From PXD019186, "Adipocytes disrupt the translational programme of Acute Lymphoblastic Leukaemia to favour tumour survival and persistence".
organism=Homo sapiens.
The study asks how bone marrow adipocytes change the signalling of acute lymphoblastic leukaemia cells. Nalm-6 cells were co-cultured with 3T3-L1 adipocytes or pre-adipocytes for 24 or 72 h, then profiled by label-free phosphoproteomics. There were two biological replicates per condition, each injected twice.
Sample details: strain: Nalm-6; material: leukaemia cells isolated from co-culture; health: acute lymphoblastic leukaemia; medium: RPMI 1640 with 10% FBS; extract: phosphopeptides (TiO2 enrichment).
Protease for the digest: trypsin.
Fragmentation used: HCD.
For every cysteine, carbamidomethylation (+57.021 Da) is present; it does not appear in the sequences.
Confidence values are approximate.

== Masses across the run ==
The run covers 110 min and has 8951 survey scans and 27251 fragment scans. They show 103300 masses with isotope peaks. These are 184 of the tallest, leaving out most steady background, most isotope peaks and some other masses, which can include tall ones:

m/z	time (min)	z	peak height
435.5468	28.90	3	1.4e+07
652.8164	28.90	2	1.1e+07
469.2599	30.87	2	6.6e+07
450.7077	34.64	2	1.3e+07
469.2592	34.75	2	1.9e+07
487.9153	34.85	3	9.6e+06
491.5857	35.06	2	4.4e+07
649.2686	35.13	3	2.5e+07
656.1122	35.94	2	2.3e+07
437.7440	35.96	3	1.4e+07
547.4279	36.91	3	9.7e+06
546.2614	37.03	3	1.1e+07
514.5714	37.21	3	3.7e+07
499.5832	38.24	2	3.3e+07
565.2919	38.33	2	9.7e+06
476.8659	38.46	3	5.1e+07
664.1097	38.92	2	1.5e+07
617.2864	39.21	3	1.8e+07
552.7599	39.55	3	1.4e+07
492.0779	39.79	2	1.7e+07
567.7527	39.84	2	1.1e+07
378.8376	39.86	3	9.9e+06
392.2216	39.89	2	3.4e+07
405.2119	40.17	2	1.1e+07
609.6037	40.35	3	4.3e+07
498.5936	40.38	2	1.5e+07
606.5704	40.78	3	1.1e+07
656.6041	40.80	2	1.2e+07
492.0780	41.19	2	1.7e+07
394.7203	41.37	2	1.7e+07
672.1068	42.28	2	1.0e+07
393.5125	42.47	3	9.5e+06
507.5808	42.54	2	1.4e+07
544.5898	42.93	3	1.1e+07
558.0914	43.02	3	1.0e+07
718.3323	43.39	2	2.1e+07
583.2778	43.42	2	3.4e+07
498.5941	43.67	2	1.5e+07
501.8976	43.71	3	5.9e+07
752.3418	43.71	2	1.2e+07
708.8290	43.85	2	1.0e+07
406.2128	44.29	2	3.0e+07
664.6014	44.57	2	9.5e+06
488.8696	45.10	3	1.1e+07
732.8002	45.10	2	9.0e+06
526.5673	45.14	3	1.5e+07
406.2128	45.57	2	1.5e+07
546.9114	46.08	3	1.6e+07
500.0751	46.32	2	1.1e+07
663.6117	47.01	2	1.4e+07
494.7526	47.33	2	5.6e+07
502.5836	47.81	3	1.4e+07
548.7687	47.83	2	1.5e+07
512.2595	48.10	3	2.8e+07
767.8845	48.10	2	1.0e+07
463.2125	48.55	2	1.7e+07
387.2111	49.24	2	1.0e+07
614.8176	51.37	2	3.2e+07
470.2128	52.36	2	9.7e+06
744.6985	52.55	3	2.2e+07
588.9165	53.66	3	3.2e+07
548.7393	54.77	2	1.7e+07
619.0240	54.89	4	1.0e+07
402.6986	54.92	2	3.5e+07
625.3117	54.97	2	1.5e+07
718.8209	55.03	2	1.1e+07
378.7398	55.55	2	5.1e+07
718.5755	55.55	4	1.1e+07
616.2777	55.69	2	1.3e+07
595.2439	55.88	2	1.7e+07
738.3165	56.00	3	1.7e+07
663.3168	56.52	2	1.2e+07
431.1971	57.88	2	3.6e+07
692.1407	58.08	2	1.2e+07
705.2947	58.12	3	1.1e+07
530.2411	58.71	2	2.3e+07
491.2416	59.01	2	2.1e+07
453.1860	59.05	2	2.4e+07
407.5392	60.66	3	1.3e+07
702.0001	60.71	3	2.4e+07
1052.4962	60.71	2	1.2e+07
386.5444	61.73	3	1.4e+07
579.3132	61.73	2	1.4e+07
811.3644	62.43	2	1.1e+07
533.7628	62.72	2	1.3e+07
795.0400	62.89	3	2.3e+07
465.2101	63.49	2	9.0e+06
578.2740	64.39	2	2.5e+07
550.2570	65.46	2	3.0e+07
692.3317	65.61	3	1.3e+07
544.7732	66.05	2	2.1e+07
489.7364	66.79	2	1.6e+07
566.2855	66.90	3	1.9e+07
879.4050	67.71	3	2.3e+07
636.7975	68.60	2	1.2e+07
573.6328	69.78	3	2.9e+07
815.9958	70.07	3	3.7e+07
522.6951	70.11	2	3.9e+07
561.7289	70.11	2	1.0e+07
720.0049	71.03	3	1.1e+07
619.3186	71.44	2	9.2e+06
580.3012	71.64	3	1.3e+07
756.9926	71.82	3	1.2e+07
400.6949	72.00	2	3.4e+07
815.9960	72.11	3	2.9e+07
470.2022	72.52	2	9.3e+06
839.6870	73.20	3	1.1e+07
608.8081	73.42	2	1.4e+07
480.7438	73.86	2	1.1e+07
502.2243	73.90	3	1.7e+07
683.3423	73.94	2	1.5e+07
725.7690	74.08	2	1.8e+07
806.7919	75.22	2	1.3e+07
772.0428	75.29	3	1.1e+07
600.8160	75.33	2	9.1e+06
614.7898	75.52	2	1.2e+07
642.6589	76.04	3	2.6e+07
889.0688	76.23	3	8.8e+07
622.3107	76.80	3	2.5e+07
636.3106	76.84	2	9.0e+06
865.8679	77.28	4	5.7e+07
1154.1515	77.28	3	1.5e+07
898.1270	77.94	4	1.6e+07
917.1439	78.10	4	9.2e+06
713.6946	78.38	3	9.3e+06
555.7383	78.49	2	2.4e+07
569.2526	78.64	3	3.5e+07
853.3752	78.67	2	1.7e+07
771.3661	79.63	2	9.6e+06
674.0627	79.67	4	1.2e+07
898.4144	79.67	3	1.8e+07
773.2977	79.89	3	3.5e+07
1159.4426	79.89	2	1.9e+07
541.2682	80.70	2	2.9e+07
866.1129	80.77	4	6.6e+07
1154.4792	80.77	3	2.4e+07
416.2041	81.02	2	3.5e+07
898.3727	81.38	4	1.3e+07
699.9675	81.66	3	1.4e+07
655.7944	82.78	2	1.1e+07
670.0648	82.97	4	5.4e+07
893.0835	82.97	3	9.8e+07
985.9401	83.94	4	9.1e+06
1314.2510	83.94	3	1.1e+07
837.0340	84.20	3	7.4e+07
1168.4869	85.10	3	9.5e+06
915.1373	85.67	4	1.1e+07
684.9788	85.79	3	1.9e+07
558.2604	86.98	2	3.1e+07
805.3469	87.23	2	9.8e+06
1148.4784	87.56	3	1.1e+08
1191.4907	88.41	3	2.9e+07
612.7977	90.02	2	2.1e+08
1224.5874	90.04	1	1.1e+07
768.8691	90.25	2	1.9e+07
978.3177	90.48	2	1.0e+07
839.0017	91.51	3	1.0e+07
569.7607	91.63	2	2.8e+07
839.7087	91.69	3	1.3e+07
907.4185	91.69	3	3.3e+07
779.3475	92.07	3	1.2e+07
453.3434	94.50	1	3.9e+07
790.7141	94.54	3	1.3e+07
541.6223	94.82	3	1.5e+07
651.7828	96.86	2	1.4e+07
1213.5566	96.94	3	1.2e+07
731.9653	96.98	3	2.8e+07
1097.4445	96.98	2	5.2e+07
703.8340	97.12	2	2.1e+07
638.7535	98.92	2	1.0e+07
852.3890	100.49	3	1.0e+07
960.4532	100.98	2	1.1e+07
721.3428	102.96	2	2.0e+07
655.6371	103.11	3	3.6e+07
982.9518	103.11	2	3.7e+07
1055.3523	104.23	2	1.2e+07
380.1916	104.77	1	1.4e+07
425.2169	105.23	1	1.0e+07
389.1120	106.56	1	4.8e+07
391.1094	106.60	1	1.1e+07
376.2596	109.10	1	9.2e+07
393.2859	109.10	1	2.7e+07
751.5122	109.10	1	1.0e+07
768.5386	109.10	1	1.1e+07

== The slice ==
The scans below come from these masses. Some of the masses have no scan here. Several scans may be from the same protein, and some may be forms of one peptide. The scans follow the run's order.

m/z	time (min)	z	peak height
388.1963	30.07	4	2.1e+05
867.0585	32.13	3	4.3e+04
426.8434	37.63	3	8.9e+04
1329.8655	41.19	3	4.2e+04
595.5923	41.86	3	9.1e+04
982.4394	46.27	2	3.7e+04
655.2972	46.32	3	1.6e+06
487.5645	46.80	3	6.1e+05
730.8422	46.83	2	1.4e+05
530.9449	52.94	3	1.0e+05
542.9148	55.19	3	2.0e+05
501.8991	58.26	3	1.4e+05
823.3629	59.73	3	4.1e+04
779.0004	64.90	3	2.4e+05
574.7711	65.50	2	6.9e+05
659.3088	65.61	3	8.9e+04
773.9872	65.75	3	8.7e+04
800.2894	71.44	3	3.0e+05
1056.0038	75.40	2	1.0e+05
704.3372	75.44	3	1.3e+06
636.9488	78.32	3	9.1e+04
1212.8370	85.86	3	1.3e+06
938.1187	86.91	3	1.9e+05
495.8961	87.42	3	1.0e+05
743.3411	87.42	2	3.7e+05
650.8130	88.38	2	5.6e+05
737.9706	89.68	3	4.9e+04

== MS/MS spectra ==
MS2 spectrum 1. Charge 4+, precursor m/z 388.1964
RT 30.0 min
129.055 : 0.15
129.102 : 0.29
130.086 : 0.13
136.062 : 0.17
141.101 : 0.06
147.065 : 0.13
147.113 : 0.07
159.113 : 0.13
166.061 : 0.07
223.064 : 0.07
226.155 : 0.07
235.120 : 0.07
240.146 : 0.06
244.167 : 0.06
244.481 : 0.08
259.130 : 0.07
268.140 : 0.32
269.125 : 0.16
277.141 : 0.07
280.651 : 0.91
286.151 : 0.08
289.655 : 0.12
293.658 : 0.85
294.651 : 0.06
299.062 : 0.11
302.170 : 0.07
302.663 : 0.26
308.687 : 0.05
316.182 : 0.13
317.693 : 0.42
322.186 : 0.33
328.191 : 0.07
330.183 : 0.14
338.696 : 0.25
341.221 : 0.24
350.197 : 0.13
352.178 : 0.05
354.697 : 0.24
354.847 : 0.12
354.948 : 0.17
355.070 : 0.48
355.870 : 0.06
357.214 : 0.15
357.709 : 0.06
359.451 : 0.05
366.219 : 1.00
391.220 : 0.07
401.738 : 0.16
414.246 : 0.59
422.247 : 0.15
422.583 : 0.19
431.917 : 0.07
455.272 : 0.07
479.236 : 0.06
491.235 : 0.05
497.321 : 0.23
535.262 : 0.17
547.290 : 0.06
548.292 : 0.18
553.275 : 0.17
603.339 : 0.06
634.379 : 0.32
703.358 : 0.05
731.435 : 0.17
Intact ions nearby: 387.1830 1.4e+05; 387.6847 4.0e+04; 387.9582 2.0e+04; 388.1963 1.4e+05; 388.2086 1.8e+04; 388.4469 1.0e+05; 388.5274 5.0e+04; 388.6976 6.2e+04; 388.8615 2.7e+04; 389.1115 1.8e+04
Annotated peaks:
129.102  y1-H2O
130.086  y1-NH3
147.113  y1
226.155  y2-H2O
244.167  y2
244.481  y6³⁺
268.140  b2-H2O
269.125  b2-NH3
277.141  b5-H3PO4²⁺
286.151  b2
317.693  y5²⁺
341.221  y3
357.709  y6-NH3²⁺
366.219  y6²⁺
391.220  internal PHR
401.738  y7²⁺
497.321  y4
553.275  b5-H3PO4
634.379  y5
731.435  y6
Rank 1: ERPTS(ph)PAPHRPPK
Confidence: leaning
Lower-ranked matches: ERPT(ph)SPAPHRPPK (doubtful)
Source protein: NAD-dependent protein deacylase sirtuin-6 (SIRT6, Q8N6T7)

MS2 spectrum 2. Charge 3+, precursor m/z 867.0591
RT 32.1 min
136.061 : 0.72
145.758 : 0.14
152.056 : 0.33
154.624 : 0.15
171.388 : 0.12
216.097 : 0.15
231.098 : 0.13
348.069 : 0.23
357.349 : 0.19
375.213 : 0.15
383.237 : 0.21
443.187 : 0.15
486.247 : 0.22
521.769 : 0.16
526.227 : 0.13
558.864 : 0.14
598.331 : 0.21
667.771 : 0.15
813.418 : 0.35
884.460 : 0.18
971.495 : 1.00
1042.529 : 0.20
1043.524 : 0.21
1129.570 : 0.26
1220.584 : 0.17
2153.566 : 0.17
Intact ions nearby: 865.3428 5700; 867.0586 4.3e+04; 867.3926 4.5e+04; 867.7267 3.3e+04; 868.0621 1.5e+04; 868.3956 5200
Annotated peaks:
216.097  internal NT
231.098  internal TE
383.237  y3
443.187  b5-H3PO4
486.247  y9²⁺
521.769  y10²⁺
598.331  y5
813.418  y7
884.460  y8
971.495  y9
1042.529  y10
1043.524  y10+i
1129.570  y11
Rank 1: ASNTS(ph)TPTKGNTETSASASQTNHVK
Confidence: doubtful
Lower-ranked matches: ASNTST(ph)PTKGNTETSASASQTNHVK (doubtful); AS(ph)NTSTPTKGNTETSASASQTNHVK (doubtful); ASNT(ph)STPTKGNTETSASASQTNHVK (doubtful)
Source protein: Cyclin-dependent kinase 13 (CDK13, Q14004), if the peptide is right

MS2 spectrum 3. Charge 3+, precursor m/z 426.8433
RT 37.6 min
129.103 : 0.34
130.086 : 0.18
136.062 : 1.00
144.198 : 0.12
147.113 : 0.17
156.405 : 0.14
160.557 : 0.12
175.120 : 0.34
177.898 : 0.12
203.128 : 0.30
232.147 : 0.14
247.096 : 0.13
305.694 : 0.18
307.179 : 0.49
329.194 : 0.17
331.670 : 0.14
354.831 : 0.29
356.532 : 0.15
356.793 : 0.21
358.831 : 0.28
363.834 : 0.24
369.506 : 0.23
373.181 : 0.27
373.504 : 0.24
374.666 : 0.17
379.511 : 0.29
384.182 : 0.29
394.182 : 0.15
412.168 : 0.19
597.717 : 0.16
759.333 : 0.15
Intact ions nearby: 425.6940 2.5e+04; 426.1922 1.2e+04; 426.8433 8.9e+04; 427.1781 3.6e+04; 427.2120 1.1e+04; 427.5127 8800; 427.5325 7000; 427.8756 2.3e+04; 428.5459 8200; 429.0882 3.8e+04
Annotated peaks: no ion series assigned
Rank 1: none found

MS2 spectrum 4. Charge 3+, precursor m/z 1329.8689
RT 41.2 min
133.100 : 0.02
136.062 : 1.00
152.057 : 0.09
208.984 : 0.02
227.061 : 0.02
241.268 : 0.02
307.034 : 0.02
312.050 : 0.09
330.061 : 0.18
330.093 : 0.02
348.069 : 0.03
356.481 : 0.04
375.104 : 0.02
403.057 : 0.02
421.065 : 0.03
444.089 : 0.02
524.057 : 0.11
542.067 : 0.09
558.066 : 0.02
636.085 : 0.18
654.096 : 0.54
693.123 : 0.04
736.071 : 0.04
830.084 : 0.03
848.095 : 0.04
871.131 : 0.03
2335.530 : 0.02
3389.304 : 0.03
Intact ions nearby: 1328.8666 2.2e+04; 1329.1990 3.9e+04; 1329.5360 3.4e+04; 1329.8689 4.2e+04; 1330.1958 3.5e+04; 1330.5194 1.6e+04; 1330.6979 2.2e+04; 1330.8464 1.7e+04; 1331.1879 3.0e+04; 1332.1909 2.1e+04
Annotated peaks: no ion series assigned
Rank 1: no peptide assigned

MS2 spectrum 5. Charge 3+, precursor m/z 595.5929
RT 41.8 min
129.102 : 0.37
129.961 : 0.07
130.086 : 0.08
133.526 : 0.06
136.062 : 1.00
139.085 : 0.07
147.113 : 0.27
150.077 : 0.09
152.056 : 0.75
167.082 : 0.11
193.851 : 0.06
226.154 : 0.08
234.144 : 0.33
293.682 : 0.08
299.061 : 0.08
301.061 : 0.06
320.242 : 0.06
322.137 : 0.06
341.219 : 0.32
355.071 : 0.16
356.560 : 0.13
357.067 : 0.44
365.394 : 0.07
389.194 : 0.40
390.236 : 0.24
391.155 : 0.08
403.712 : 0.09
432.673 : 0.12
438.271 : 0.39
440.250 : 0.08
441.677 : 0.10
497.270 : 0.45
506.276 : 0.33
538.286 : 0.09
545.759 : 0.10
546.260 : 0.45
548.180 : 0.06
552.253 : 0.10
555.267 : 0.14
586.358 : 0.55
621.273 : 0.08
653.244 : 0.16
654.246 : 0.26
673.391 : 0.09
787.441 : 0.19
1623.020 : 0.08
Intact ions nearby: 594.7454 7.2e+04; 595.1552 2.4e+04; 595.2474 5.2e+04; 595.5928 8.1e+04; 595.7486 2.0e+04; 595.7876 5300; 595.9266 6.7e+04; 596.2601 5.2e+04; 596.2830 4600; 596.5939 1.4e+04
Annotated peaks:
129.102  y1-H2O
130.086  y1-NH3
147.113  y1
167.082  b2-H3PO4
234.144  y2
293.682  y6²⁺
390.236  y4
440.250  internal PVGVS
548.180  b10-NH3²⁺
552.253  b6-H3PO4
586.358  y6
673.391  y7
787.441  y8
Rank 1: S(ph)PGRGDCSTNSPVGVSK
Confidence: confident
Source protein: Histone-lysine N-methyltransferase, H3 lysine-36 specific (NSD1, Q96L73)

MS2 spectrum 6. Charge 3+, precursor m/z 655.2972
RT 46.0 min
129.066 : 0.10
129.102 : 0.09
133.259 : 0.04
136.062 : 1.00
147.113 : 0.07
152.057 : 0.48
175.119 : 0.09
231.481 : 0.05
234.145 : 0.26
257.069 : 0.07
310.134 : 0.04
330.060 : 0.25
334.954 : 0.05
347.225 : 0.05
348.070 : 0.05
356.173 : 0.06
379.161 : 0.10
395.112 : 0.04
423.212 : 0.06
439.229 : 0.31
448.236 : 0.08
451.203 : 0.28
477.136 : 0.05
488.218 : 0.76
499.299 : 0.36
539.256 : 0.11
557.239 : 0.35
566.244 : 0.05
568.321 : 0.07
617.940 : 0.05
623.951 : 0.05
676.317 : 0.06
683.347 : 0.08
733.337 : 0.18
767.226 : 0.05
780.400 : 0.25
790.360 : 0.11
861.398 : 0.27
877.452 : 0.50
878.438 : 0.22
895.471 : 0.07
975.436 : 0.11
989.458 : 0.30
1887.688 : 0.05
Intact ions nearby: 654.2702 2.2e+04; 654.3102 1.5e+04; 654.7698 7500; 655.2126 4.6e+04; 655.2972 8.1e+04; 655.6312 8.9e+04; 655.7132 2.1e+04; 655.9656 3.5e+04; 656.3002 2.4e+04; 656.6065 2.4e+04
Annotated peaks:
129.066  b2
175.119  y1
423.212  a6
439.229  y9-H3PO4²⁺
451.203  b6
477.136  internal PPDS(ph)
488.218  y9²⁺
499.299  y5
568.321  y6-H3PO4
676.317  b9
683.347  y7-H3PO4
733.337  b10
780.400  y8-H3PO4
790.360  b11
861.398  b12
877.452  y9-H3PO4
975.436  y9
989.458  b13
Rank 1: GAGAGHPGAGGAQPPDS(ph)PAGVR
Confidence: confident
Source protein: Beta-1-syntrophin (SNTB1, Q13884)

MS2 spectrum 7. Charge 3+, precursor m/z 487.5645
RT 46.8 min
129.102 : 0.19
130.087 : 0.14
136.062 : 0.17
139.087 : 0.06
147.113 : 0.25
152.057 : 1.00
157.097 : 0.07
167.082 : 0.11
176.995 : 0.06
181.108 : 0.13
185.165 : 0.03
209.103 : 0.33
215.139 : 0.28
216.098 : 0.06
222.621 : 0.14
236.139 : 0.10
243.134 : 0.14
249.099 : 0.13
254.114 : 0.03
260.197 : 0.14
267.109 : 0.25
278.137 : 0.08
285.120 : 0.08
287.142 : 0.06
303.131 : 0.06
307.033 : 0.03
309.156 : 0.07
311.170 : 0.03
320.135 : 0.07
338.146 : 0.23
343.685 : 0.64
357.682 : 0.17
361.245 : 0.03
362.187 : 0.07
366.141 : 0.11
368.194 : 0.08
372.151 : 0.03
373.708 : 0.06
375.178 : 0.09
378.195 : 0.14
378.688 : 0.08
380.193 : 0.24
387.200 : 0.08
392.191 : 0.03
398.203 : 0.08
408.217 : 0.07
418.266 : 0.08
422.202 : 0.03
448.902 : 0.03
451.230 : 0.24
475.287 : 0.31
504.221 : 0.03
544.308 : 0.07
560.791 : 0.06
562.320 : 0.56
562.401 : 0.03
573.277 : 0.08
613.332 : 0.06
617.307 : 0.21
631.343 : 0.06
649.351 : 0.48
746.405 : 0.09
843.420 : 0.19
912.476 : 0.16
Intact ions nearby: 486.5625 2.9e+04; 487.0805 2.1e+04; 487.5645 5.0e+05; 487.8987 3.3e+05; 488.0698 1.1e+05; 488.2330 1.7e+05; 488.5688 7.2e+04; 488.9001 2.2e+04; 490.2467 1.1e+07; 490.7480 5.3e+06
Annotated peaks:
129.102  y1-H2O
130.087  y1-NH3
147.113  y1
181.108  internal HA-CO
209.103  internal HA
215.139  a2
216.098  internal GGT
243.134  b2
249.099  internal EH-H2O
260.197  y2
267.109  internal EH
303.131  internal SGGT
309.156  b6-H3PO4²⁺
320.135  internal EHA-H2O
338.146  internal EHA
357.682  b7-H3PO4²⁺
361.245  y3
362.187  b3-H2O
373.708  y8²⁺
380.193  b3
408.217  y9-H3PO4²⁺
418.266  y4
451.230  b4
475.287  y5
544.308  y6-H2O
560.791  y12-H3PO4²⁺
562.320  y6
617.307  b6-H3PO4
631.343  y7-H2O
649.351  y7
746.405  y8
912.476  y10-H3PO4
Rank 1: IEHAPS(ph)PSSGGTLK
Confidence: confident
Source protein: Cyclin-dependent kinase 13 (CDK13, Q14004)

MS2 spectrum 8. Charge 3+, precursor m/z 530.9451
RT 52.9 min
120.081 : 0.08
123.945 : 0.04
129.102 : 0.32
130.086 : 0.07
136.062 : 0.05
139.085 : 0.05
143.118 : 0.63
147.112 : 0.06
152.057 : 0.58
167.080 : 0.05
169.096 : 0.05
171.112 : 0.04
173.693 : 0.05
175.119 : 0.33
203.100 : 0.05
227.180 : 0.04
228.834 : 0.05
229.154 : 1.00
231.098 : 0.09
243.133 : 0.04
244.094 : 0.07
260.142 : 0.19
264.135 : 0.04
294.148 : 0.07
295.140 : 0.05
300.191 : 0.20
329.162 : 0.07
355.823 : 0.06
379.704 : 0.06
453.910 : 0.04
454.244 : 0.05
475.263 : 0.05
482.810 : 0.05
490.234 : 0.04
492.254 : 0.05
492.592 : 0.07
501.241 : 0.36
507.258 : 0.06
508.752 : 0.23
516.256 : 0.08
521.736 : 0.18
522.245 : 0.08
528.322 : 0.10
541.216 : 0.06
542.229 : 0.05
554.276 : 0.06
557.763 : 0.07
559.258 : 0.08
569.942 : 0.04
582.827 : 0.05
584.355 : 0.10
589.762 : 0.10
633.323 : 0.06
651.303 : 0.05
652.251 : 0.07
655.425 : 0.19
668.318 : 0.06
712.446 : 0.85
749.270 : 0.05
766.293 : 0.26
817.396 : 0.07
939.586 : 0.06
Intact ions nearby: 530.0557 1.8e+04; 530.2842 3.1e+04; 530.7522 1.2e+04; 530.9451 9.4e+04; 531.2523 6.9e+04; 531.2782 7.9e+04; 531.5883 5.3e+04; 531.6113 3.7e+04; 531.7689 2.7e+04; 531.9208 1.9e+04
Annotated peaks:
129.102  y1-H2O
130.086  y1-NH3
147.112  y1
260.142  b2
329.162  b3-H3PO4
554.276  b5-H3PO4
652.251  b5
655.425  y6
668.318  b6-H3PO4
712.446  y7
749.270  b6-NH3
766.293  b6
Rank 1: KMS(ph)PQNIGAARPIK
Confidence: confident
Source protein: AT-rich interactive domain-containing protein 5B (ARID5B, Q14865)

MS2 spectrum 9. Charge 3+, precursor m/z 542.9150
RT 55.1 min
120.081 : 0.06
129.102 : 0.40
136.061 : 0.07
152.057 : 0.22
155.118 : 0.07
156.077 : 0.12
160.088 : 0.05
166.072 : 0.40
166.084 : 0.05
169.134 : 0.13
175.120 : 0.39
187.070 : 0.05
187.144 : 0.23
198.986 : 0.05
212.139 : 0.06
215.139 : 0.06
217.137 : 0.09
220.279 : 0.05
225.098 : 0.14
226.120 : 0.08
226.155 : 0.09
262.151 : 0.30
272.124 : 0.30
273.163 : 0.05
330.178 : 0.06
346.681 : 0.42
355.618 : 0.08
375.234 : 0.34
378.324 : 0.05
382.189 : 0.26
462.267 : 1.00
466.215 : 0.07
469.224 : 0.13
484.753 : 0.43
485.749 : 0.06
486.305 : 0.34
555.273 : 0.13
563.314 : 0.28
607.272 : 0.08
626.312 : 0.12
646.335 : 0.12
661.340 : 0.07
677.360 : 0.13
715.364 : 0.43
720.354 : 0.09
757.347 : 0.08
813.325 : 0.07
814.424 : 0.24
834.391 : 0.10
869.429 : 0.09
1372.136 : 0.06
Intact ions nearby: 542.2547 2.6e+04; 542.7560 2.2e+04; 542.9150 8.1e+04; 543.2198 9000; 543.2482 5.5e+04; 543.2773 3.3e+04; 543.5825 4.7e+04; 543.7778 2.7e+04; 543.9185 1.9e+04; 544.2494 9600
Annotated peaks:
175.120  y1
217.137  a2
262.151  y2
330.178  y6-H2O²⁺
375.234  y3
382.189  b3
462.267  y4
469.224  b4
563.314  y5
677.360  y6
Rank 1: LMHSSS(ph)LNNTSISR
Confidence: leaning
Lower-ranked matches: LMHSS(ph)SLNNTSISR (doubtful)
Source protein: 3',5'-cyclic-AMP phosphodiesterase 4B (PDE4B, Q07343)

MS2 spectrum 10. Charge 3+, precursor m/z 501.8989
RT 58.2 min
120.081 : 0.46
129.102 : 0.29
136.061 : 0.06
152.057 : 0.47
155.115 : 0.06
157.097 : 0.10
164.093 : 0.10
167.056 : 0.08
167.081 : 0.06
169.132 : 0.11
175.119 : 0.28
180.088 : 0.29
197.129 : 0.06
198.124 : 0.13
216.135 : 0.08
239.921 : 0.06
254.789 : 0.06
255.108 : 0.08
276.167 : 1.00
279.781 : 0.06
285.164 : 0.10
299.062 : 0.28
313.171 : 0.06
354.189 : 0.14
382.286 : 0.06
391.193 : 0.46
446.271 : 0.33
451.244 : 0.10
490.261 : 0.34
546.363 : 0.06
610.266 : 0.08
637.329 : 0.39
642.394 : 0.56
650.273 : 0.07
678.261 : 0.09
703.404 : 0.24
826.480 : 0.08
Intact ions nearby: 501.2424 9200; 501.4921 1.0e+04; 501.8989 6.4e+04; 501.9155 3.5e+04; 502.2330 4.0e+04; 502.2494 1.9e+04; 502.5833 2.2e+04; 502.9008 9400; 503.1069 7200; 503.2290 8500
Annotated peaks:
120.081  Imm-F
175.119  y1
198.124  b2-H2O
216.135  b2
276.167  y2
391.193  y3
490.261  y4
610.266  b5
637.329  y5
Rank 1: KSS(ph)INEQFVDTR
Confidence: leaning
Lower-ranked matches: KS(ph)SINEQFVDTR (doubtful)
Source protein: FERM domain-containing protein 4B (FRMD4B, Q9Y2L6)

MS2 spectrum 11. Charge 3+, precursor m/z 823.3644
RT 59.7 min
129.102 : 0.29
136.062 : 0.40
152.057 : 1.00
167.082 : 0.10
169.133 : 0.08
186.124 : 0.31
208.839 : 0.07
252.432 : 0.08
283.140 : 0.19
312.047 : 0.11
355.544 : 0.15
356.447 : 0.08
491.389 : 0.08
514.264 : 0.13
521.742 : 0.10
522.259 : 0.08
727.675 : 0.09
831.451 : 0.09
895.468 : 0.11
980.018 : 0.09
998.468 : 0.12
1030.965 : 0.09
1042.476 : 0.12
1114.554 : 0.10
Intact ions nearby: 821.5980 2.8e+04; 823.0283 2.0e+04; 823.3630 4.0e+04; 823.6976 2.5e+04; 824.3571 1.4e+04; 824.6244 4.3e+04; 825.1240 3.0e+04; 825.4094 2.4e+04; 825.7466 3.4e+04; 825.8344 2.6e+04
Annotated peaks:
129.102  y1-H2O
283.140  b4-H2O
514.264  b7
521.742  y12²⁺
1042.476  y12
1114.554  b15
Rank 1: AASAAAASAAAASAASGS(ph)PGPGEGSAGGEK selected as M+1
Confidence: tentative
Lower-ranked matches: AASAAAASAAAASAAS(ph)GSPGPGEGSAGGEK selected as M+1 (doubtful)
Source protein: Transcription intermediary factor 1-beta (TRIM28, Q13263), if the peptide is right

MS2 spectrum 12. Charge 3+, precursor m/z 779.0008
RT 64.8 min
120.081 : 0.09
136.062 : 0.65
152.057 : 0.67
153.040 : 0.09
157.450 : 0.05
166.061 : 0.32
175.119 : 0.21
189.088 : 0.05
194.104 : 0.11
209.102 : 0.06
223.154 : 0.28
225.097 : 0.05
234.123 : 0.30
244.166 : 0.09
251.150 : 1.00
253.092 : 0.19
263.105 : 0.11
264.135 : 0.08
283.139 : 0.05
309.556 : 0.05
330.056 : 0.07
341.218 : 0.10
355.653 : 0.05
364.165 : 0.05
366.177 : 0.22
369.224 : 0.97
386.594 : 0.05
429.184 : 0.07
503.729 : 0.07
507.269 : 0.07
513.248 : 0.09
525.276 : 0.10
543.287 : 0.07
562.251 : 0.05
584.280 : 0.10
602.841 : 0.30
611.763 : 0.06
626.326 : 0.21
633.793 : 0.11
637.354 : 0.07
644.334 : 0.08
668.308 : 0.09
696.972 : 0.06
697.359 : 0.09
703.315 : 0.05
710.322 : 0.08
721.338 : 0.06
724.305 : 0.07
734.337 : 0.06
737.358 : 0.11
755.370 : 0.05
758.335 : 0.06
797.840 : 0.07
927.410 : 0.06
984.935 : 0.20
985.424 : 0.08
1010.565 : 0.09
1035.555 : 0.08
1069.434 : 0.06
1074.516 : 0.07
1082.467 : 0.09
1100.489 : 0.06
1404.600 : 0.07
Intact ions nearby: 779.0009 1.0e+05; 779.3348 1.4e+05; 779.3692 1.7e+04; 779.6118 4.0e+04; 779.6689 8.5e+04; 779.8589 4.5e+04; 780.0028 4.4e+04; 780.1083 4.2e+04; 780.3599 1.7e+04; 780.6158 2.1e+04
Annotated peaks:
120.081  Imm-F
175.119  y1
189.088  internal TS
209.102  internal AH
223.154  a2
225.097  internal HS
251.150  b2
253.092  internal HD
263.105  internal DF
366.177  b3
369.224  y3
513.248  b4
525.276  y5-H2O
543.287  y5
626.326  b5
633.793  b11²⁺
644.334  y6
668.308  b12-H3PO4²⁺
697.359  b6
755.370  y7-H2O
985.424  y17²⁺
1069.434  y9
1100.489  y10-H3PO4
Rank 1: LHDFLAHSSEES(ph)EETSSPPR
Confidence: tentative
Lower-ranked matches: LHDFLAHSSEESEETSS(ph)PPR (tentative); LHDFLAHSSEESEET(ph)SSPPR (doubtful); LHDFLAHSSEESEETS(ph)SPPR (doubtful)
Source protein: Transcriptional regulator ATRX (ATRX, P46100)

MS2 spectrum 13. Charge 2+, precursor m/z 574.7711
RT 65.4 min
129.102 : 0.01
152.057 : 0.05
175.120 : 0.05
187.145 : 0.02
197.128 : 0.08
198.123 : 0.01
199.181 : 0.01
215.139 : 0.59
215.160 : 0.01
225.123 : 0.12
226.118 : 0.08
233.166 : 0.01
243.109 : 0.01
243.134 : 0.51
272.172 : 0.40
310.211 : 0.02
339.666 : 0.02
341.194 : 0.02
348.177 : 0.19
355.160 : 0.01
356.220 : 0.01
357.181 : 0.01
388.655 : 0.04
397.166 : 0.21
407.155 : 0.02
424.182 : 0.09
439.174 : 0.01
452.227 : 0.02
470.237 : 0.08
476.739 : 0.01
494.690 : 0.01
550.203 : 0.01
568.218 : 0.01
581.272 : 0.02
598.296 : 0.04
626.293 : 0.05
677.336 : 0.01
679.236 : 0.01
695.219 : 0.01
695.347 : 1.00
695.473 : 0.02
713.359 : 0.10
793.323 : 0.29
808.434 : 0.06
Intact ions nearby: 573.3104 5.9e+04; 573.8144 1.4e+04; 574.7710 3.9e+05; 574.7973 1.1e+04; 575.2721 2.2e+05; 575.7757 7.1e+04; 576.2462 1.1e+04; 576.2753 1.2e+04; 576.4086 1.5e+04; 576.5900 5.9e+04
Annotated peaks:
175.120  y1
198.123  internal PQ-CO
215.139  a2
225.123  b2-H2O
226.118  internal PQ
243.134  b2
272.172  y2
341.194  y3-H3PO4
348.177  y6-H3PO4²⁺
355.160  internal PQE
356.220  b3
388.655  y6-NH3²⁺
397.166  y6²⁺
439.174  y3
470.237  y4-H3PO4
550.203  y4-H2O
568.218  y4
598.296  y5-H3PO4
679.236  y5-NH3
695.347  y6-H3PO4
793.323  y6
808.434  y7-H3PO4
Rank 1: ELIPQES(ph)PR
Confidence: confident
Source protein: Splicing factor ESS-2 homolog (ESS2, Q96DF8)

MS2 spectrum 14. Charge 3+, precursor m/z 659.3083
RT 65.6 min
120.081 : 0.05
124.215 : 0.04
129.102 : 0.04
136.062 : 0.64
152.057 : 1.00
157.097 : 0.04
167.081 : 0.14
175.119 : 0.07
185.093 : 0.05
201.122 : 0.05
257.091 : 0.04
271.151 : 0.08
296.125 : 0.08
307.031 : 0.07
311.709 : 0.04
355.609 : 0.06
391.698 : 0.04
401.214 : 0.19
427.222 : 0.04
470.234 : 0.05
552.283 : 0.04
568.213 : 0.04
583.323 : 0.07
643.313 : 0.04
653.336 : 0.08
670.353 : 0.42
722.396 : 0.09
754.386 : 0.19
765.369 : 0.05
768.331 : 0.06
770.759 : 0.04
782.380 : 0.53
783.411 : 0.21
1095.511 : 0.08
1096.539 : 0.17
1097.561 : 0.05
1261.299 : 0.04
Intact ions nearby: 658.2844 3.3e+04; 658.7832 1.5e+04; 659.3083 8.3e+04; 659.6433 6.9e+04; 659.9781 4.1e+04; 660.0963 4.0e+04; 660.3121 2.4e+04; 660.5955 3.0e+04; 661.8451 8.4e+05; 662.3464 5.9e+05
Annotated peaks:
175.119  y1
271.151  b2
391.698  b7²⁺
401.214  y3
427.222  internal PSEI
470.234  y4-H3PO4
552.283  b5
568.213  y4
583.323  y5-H3PO4
653.336  b6
670.353  y6-H3PO4
754.386  a7
768.331  y6
782.380  b7
1095.511  b10
Rank 1: NRPPSTEPSEISLS(ph)PER
Confidence: confident
Source protein: Nuclear receptor coactivator 6 (NCOA6, Q14686)

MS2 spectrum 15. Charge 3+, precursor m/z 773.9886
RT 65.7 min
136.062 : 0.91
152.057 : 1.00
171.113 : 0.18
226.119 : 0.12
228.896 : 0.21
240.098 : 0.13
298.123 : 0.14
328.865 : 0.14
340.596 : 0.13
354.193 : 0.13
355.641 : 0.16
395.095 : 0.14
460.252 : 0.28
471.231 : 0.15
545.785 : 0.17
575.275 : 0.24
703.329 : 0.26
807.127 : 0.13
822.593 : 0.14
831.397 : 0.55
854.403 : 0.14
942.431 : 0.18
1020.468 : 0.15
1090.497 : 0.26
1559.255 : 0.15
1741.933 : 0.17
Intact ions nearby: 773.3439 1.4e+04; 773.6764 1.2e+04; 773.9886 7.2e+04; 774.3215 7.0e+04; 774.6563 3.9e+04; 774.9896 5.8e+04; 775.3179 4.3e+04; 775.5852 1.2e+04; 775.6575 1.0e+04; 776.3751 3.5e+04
Annotated peaks:
171.113  b2
460.252  y4
471.231  y8-H2O²⁺
575.275  y5
831.397  y7
942.431  y8-NH3
1090.497  y9
Rank 1: VAS(ph)PMNKS(ph)PSAMQQQDGLDR
Confidence: leaning
Lower-ranked matches: VAS(ph)PMNKSPS(ph)AMQQQDGLDR (doubtful); VASPMNKS(ph)PS(ph)AMQQQDGLDR (doubtful)
Source protein: TBC1 domain family member 4 (TBC1D4, O60343)

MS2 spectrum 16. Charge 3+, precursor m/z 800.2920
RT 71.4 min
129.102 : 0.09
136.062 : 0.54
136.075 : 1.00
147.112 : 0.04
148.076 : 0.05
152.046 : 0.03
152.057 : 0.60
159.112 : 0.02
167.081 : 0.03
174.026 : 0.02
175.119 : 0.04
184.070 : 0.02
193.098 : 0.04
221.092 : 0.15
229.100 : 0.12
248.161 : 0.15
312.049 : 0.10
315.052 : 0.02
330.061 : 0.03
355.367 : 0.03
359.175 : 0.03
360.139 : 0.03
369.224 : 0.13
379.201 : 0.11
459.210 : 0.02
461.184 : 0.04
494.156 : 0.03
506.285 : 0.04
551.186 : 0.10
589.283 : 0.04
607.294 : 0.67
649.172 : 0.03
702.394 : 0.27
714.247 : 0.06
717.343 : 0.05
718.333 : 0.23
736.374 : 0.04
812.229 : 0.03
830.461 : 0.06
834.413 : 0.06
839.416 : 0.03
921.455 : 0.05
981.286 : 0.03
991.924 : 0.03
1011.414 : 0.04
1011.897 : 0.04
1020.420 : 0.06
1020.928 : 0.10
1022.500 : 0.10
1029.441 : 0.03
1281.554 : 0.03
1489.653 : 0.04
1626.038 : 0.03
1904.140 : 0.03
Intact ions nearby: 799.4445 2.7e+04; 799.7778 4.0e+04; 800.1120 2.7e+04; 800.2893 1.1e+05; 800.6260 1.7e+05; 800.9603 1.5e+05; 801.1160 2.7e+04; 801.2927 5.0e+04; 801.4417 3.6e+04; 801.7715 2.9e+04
Annotated peaks:
129.102  y1-H2O
136.075  Imm-Y
147.112  y1
193.098  a2
221.092  b2
229.100  internal PM
248.161  y2
359.175  y6-H2O²⁺
360.139  internal PMM
379.201  y3
589.283  y5-H2O
607.294  y5
714.247  b7-H3PO4
717.343  y6-H2O
718.333  y6-NH3
812.229  b7
834.413  y7
921.455  y8
1022.500  y9
1489.653  y14-H3PO4
Rank 1: YGGDS(ph)DHPS(ph)DGETSVQPMMTK
Confidence: fairly confident
Source protein: Microprocessor complex subunit DGCR8 (DGCR8, Q8WYQ5)

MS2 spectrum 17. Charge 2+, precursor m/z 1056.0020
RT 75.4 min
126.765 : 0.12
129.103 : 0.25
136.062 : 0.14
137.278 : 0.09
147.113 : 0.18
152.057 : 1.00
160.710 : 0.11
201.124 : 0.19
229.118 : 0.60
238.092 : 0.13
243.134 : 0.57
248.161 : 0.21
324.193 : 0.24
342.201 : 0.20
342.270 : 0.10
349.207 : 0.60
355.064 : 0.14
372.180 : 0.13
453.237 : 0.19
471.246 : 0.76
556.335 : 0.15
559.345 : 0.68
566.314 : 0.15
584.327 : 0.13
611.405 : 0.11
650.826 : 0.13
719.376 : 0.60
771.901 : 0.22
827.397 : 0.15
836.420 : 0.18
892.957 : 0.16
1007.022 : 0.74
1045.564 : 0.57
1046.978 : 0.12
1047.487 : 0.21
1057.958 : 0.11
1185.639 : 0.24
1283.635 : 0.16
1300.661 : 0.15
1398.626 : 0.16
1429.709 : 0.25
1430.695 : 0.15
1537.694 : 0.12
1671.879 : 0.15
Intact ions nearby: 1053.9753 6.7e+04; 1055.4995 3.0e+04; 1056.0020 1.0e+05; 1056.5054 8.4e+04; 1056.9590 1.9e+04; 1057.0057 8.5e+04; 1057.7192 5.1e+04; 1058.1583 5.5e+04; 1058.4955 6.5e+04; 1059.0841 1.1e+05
Annotated peaks:
129.103  y1-H2O
147.113  y1
201.124  a2
229.118  b2
243.134  internal IE
248.161  y2
324.193  b3-H2O
342.201  b3
349.207  y3
453.237  b4-H2O
471.246  b4
556.335  a5
559.345  y5
566.314  b5-H2O
584.327  b5
650.826  y12-H3PO4²⁺
719.376  y6
771.901  y14-H3PO4²⁺
836.420  y15-H3PO4²⁺
892.957  y16-H3PO4²⁺
1007.022  precursor-H3PO4²⁺
1045.564  y9
1046.978  precursor-H2O²⁺
1047.487  precursor-NH3²⁺
1185.639  y11-H3PO4
1300.661  y12-H3PO4
1398.626  y12
1429.709  y13-H3PO4
Rank 1: EVIEIEDAS(ph)PTKCPITTK
Confidence: confident
Source protein: Transcriptional regulator ATRX (ATRX, P46100)

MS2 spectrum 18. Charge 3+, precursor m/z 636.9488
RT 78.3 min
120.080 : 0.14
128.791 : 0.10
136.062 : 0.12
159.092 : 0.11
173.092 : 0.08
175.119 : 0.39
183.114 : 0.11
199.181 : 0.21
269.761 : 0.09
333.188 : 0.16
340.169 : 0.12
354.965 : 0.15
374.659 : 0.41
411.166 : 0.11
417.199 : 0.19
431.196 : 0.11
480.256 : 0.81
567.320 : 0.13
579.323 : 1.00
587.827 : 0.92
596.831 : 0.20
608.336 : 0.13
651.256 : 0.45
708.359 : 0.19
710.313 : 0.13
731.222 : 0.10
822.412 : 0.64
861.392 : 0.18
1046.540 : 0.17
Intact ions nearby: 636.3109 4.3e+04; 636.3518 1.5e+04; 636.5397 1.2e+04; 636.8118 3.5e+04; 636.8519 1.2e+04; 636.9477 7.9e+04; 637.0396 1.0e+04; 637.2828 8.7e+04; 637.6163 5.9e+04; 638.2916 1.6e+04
Annotated peaks:
120.080  Imm-F
175.119  y1
333.188  y3
374.659  b7-H3PO4²⁺
431.196  b8-H3PO4²⁺
480.256  y4
579.323  y5
651.256  b6-H3PO4
731.222  b6-H2O
822.412  y7
861.392  b8-H3PO4
Rank 1: S(ph)PSMHEPLQNEVFASR
Confidence: fairly confident
Lower-ranked matches: SPS(ph)MHEPLQNEVFASR (doubtful)
Source protein: Bromo adjacent homology domain-containing 1 protein (BAHD1, Q8TBE0)

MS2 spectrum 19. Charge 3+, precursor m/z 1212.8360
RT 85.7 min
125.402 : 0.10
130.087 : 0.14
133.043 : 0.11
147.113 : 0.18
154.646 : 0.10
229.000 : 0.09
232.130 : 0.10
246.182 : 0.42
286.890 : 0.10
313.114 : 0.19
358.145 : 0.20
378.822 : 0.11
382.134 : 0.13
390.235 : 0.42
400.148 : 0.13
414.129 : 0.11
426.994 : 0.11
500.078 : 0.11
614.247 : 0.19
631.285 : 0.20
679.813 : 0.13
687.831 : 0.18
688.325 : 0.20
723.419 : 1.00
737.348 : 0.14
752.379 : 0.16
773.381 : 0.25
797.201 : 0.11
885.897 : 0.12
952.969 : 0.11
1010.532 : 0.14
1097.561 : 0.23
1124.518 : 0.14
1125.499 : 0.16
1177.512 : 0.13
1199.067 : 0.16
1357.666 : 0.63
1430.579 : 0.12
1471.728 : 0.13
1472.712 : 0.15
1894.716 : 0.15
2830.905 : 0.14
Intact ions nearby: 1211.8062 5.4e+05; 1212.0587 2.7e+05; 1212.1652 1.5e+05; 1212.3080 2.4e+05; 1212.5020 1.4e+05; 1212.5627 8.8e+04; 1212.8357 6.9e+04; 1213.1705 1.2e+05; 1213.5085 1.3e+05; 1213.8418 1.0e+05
Annotated peaks:
130.087  y1-NH3
147.113  y1
246.182  y2
313.114  b4
382.134  b5-H2O
390.235  y4
400.148  b5
723.419  y7
885.897  y18-H3PO4²⁺
1010.532  y10
1097.561  y11
1357.666  y13
1472.712  y14
Rank 1: (pyro)-QGSGSSQPM(ox)EVQEGYGFGS(ph)GDDPYSSAEPHVSGVK
Confidence: leaning
Source protein: Transcription intermediary factor 1-beta (TRIM28, Q13263), if the peptide is right

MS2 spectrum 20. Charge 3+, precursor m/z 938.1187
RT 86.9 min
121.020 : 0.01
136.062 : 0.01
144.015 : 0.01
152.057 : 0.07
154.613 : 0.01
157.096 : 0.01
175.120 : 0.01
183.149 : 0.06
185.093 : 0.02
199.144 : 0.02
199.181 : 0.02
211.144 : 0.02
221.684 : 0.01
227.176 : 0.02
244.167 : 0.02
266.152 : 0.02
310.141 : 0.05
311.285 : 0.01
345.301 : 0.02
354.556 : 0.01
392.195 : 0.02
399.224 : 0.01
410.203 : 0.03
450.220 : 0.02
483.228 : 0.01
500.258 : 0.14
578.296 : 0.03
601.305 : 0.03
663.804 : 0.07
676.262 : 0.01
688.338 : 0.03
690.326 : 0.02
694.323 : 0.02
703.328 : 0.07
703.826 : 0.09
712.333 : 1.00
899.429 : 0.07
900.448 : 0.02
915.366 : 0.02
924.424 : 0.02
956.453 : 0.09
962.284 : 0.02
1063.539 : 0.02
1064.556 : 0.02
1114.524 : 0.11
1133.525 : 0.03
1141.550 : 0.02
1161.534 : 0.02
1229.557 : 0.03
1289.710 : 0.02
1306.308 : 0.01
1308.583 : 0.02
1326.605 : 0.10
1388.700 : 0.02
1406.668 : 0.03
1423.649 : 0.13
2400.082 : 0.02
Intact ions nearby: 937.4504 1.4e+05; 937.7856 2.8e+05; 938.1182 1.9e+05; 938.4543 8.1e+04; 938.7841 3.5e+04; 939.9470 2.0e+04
Annotated peaks:
157.096  internal VG
175.120  y1
183.149  internal IP-CO
185.093  internal PS
199.181  a2
211.144  internal IP
227.176  b2
310.141  internal PPD
399.224  internal STPL
450.220  y8²⁺
483.228  y4-NH3
500.258  y4
601.305  y5
663.804  y13²⁺
688.338  y6
703.328  y14-H2O²⁺
703.826  y14-H2O²⁺+i
712.333  y14²⁺
899.429  y8
956.453  y9
1114.524  y11
1229.557  y12
1289.710  b14-H3PO4
1308.583  y13-H2O
1326.605  y13
1423.649  y14
2400.082  y24
Rank 1: LIPSVGS(ph)PASSTPLPPDGTGPNSTPNNR selected as M+2
Confidence: tentative
Lower-ranked matches: LIPSVGSPASST(ph)PLPPDGTGPNSTPNNR selected as M+2 (doubtful); LIPSVGSPASS(ph)TPLPPDGTGPNSTPNNR selected as M+2 (doubtful); LIPS(ph)VGSPASSTPLPPDGTGPNSTPNNR selected as M+2 (doubtful)
Source protein: B-cell CLL/lymphoma 9 protein (BCL9, O00512), if the peptide is right

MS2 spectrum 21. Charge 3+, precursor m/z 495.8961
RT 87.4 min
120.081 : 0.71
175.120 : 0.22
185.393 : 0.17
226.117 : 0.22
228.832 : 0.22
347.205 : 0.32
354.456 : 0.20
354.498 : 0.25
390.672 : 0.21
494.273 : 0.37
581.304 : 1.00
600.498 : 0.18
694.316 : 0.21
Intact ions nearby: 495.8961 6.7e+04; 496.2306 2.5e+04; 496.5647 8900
Annotated peaks:
120.081  Imm-F
175.120  y1
226.117  internal PQ
347.205  y3
494.273  y4
581.304  y5
694.316  b8-H3PO4
Rank 1: GS(ph)PQAGVDLSFATR
Confidence: fairly confident
Source protein: Beta-1-syntrophin (SNTB1, Q13884)

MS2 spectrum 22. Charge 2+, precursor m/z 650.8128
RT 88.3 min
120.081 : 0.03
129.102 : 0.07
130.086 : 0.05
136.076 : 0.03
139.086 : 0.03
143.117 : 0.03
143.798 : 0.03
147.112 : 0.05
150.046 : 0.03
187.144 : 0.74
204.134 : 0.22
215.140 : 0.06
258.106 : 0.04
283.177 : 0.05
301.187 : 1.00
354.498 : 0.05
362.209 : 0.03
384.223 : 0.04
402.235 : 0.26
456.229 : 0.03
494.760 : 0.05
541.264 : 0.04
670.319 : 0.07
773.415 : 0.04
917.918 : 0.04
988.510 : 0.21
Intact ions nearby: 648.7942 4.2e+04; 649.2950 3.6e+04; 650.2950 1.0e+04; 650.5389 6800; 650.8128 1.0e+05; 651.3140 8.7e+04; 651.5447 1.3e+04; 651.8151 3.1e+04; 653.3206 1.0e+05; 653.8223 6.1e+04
Annotated peaks:
120.081  Imm-F
129.102  y1-H2O
130.086  y1-NH3
147.112  y1
187.144  a2
204.134  y2
215.140  b2
258.106  internal QE
283.177  y3-H2O
301.187  y3
362.209  internal FLT
384.223  y4-H2O
402.235  y4
494.760  y9-H3PO4²⁺
541.264  b5-H3PO4
773.415  y7-H2O
988.510  y9-H3PO4
Rank 1: TIS(ph)QEFLTPGK
Confidence: fairly confident
Source protein: Nexilin (NEXN, Q0ZGT2)

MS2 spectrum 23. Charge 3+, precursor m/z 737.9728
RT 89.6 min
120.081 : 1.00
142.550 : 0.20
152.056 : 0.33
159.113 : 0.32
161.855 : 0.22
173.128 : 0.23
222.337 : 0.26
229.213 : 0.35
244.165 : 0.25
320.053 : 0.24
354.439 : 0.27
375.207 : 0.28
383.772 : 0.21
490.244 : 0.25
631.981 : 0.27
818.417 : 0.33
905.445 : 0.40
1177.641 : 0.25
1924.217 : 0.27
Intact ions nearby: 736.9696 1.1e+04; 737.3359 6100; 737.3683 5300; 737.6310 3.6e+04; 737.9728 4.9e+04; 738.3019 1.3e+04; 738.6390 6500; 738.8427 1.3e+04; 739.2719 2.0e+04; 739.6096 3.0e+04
Annotated peaks:
120.081  Imm-F
244.165  y2
375.207  y3
818.417  y7
905.445  y8
Rank 1: S(ph)VASNQSEM(ox)EFSSLQDMPK selected as M+1
Confidence: doubtful
Lower-ranked matches: SVAS(ph)NQSEM(ox)EFSSLQDMPK selected as M+1 (doubtful); SVASNQS(ph)EM(ox)EFSSLQDMPK selected as M+1 (doubtful)
Source protein: Cell cycle and apoptosis regulator protein 2 (CCAR2, Q8N163), if the peptide is right

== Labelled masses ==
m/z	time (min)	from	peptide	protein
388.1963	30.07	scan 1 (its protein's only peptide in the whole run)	ERPTS(ph)PAPHRPPK (site uncertain)	SIRT6 (rests on one peptide)
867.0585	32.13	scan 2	ASNTS(ph)TPTKGNTETSASASQTNHVK (only a guess)	CDK13, if the peptide is right
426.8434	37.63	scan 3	unassigned	-
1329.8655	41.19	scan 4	unassigned	-
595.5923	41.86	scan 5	S(ph)PGRGDCSTNSPVGVSK	NSD1
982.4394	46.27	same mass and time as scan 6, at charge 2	GAGAGHPGAGGAQPPDS(ph)PAGVR	SNTB1
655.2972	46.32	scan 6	GAGAGHPGAGGAQPPDS(ph)PAGVR	SNTB1
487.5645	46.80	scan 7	IEHAPS(ph)PSSGGTLK	CDK13
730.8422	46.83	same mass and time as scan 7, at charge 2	IEHAPS(ph)PSSGGTLK	CDK13
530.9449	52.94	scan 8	KMS(ph)PQNIGAARPIK	ARID5B
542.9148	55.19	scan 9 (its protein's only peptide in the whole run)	LMHSSS(ph)LNNTSISR (site uncertain)	PDE4B (rests on one peptide)
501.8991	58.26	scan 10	KSS(ph)INEQFVDTR (site uncertain)	FRMD4B
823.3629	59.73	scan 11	AASAAAASAAAASAASGS(ph)PGPGEGSAGGEK selected as M+1 (only a guess)	TRIM28, if the peptide is right
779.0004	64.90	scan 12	LHDFLAHSSEES(ph)EETSSPPR (site uncertain)	ATRX
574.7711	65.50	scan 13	ELIPQES(ph)PR	ESS2
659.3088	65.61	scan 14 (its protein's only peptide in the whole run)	NRPPSTEPSEISLS(ph)PER	NCOA6 (rests on one peptide)
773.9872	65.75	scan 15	VAS(ph)PMNKS(ph)PSAMQQQDGLDR (site uncertain)	TBC1D4
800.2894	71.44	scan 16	YGGDS(ph)DHPS(ph)DGETSVQPMMTK	DGCR8
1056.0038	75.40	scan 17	EVIEIEDAS(ph)PTKCPITTK	ATRX
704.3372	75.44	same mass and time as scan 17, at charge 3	EVIEIEDAS(ph)PTKCPITTK	ATRX
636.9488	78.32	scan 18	S(ph)PSMHEPLQNEVFASR (site uncertain)	BAHD1
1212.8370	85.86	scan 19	(pyro)-QGSGSSQPM(ox)EVQEGYGFGS(ph)GDDPYSSAEPHVSGVK (uncertain)	TRIM28, if the peptide is right
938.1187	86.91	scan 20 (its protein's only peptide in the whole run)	LIPSVGS(ph)PASSTPLPPDGTGPNSTPNNR selected as M+2 (only a guess)	BCL9, if the peptide is right (rests on one peptide)
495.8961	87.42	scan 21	GS(ph)PQAGVDLSFATR	SNTB1
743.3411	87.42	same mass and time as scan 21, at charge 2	GS(ph)PQAGVDLSFATR	SNTB1
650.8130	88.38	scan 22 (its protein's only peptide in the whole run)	TIS(ph)QEFLTPGK	NEXN (rests on one peptide)
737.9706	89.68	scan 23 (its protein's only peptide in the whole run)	S(ph)VASNQSEM(ox)EFSSLQDMPK selected as M+1 (only a guess)	CCAR2, if the peptide is right (rests on one peptide)

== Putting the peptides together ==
- Scans 6 and 21: 2 peptides of Beta-1-syntrophin (SNTB1, Q13884). These scans cover residues 71-92 and 388-401 of its 538 residues.
- Scans 12 and 17: 2 peptides of Transcriptional regulator ATRX (ATRX, P46100). These scans cover residues 18-37 and 1519-1536 of its 2492 residues.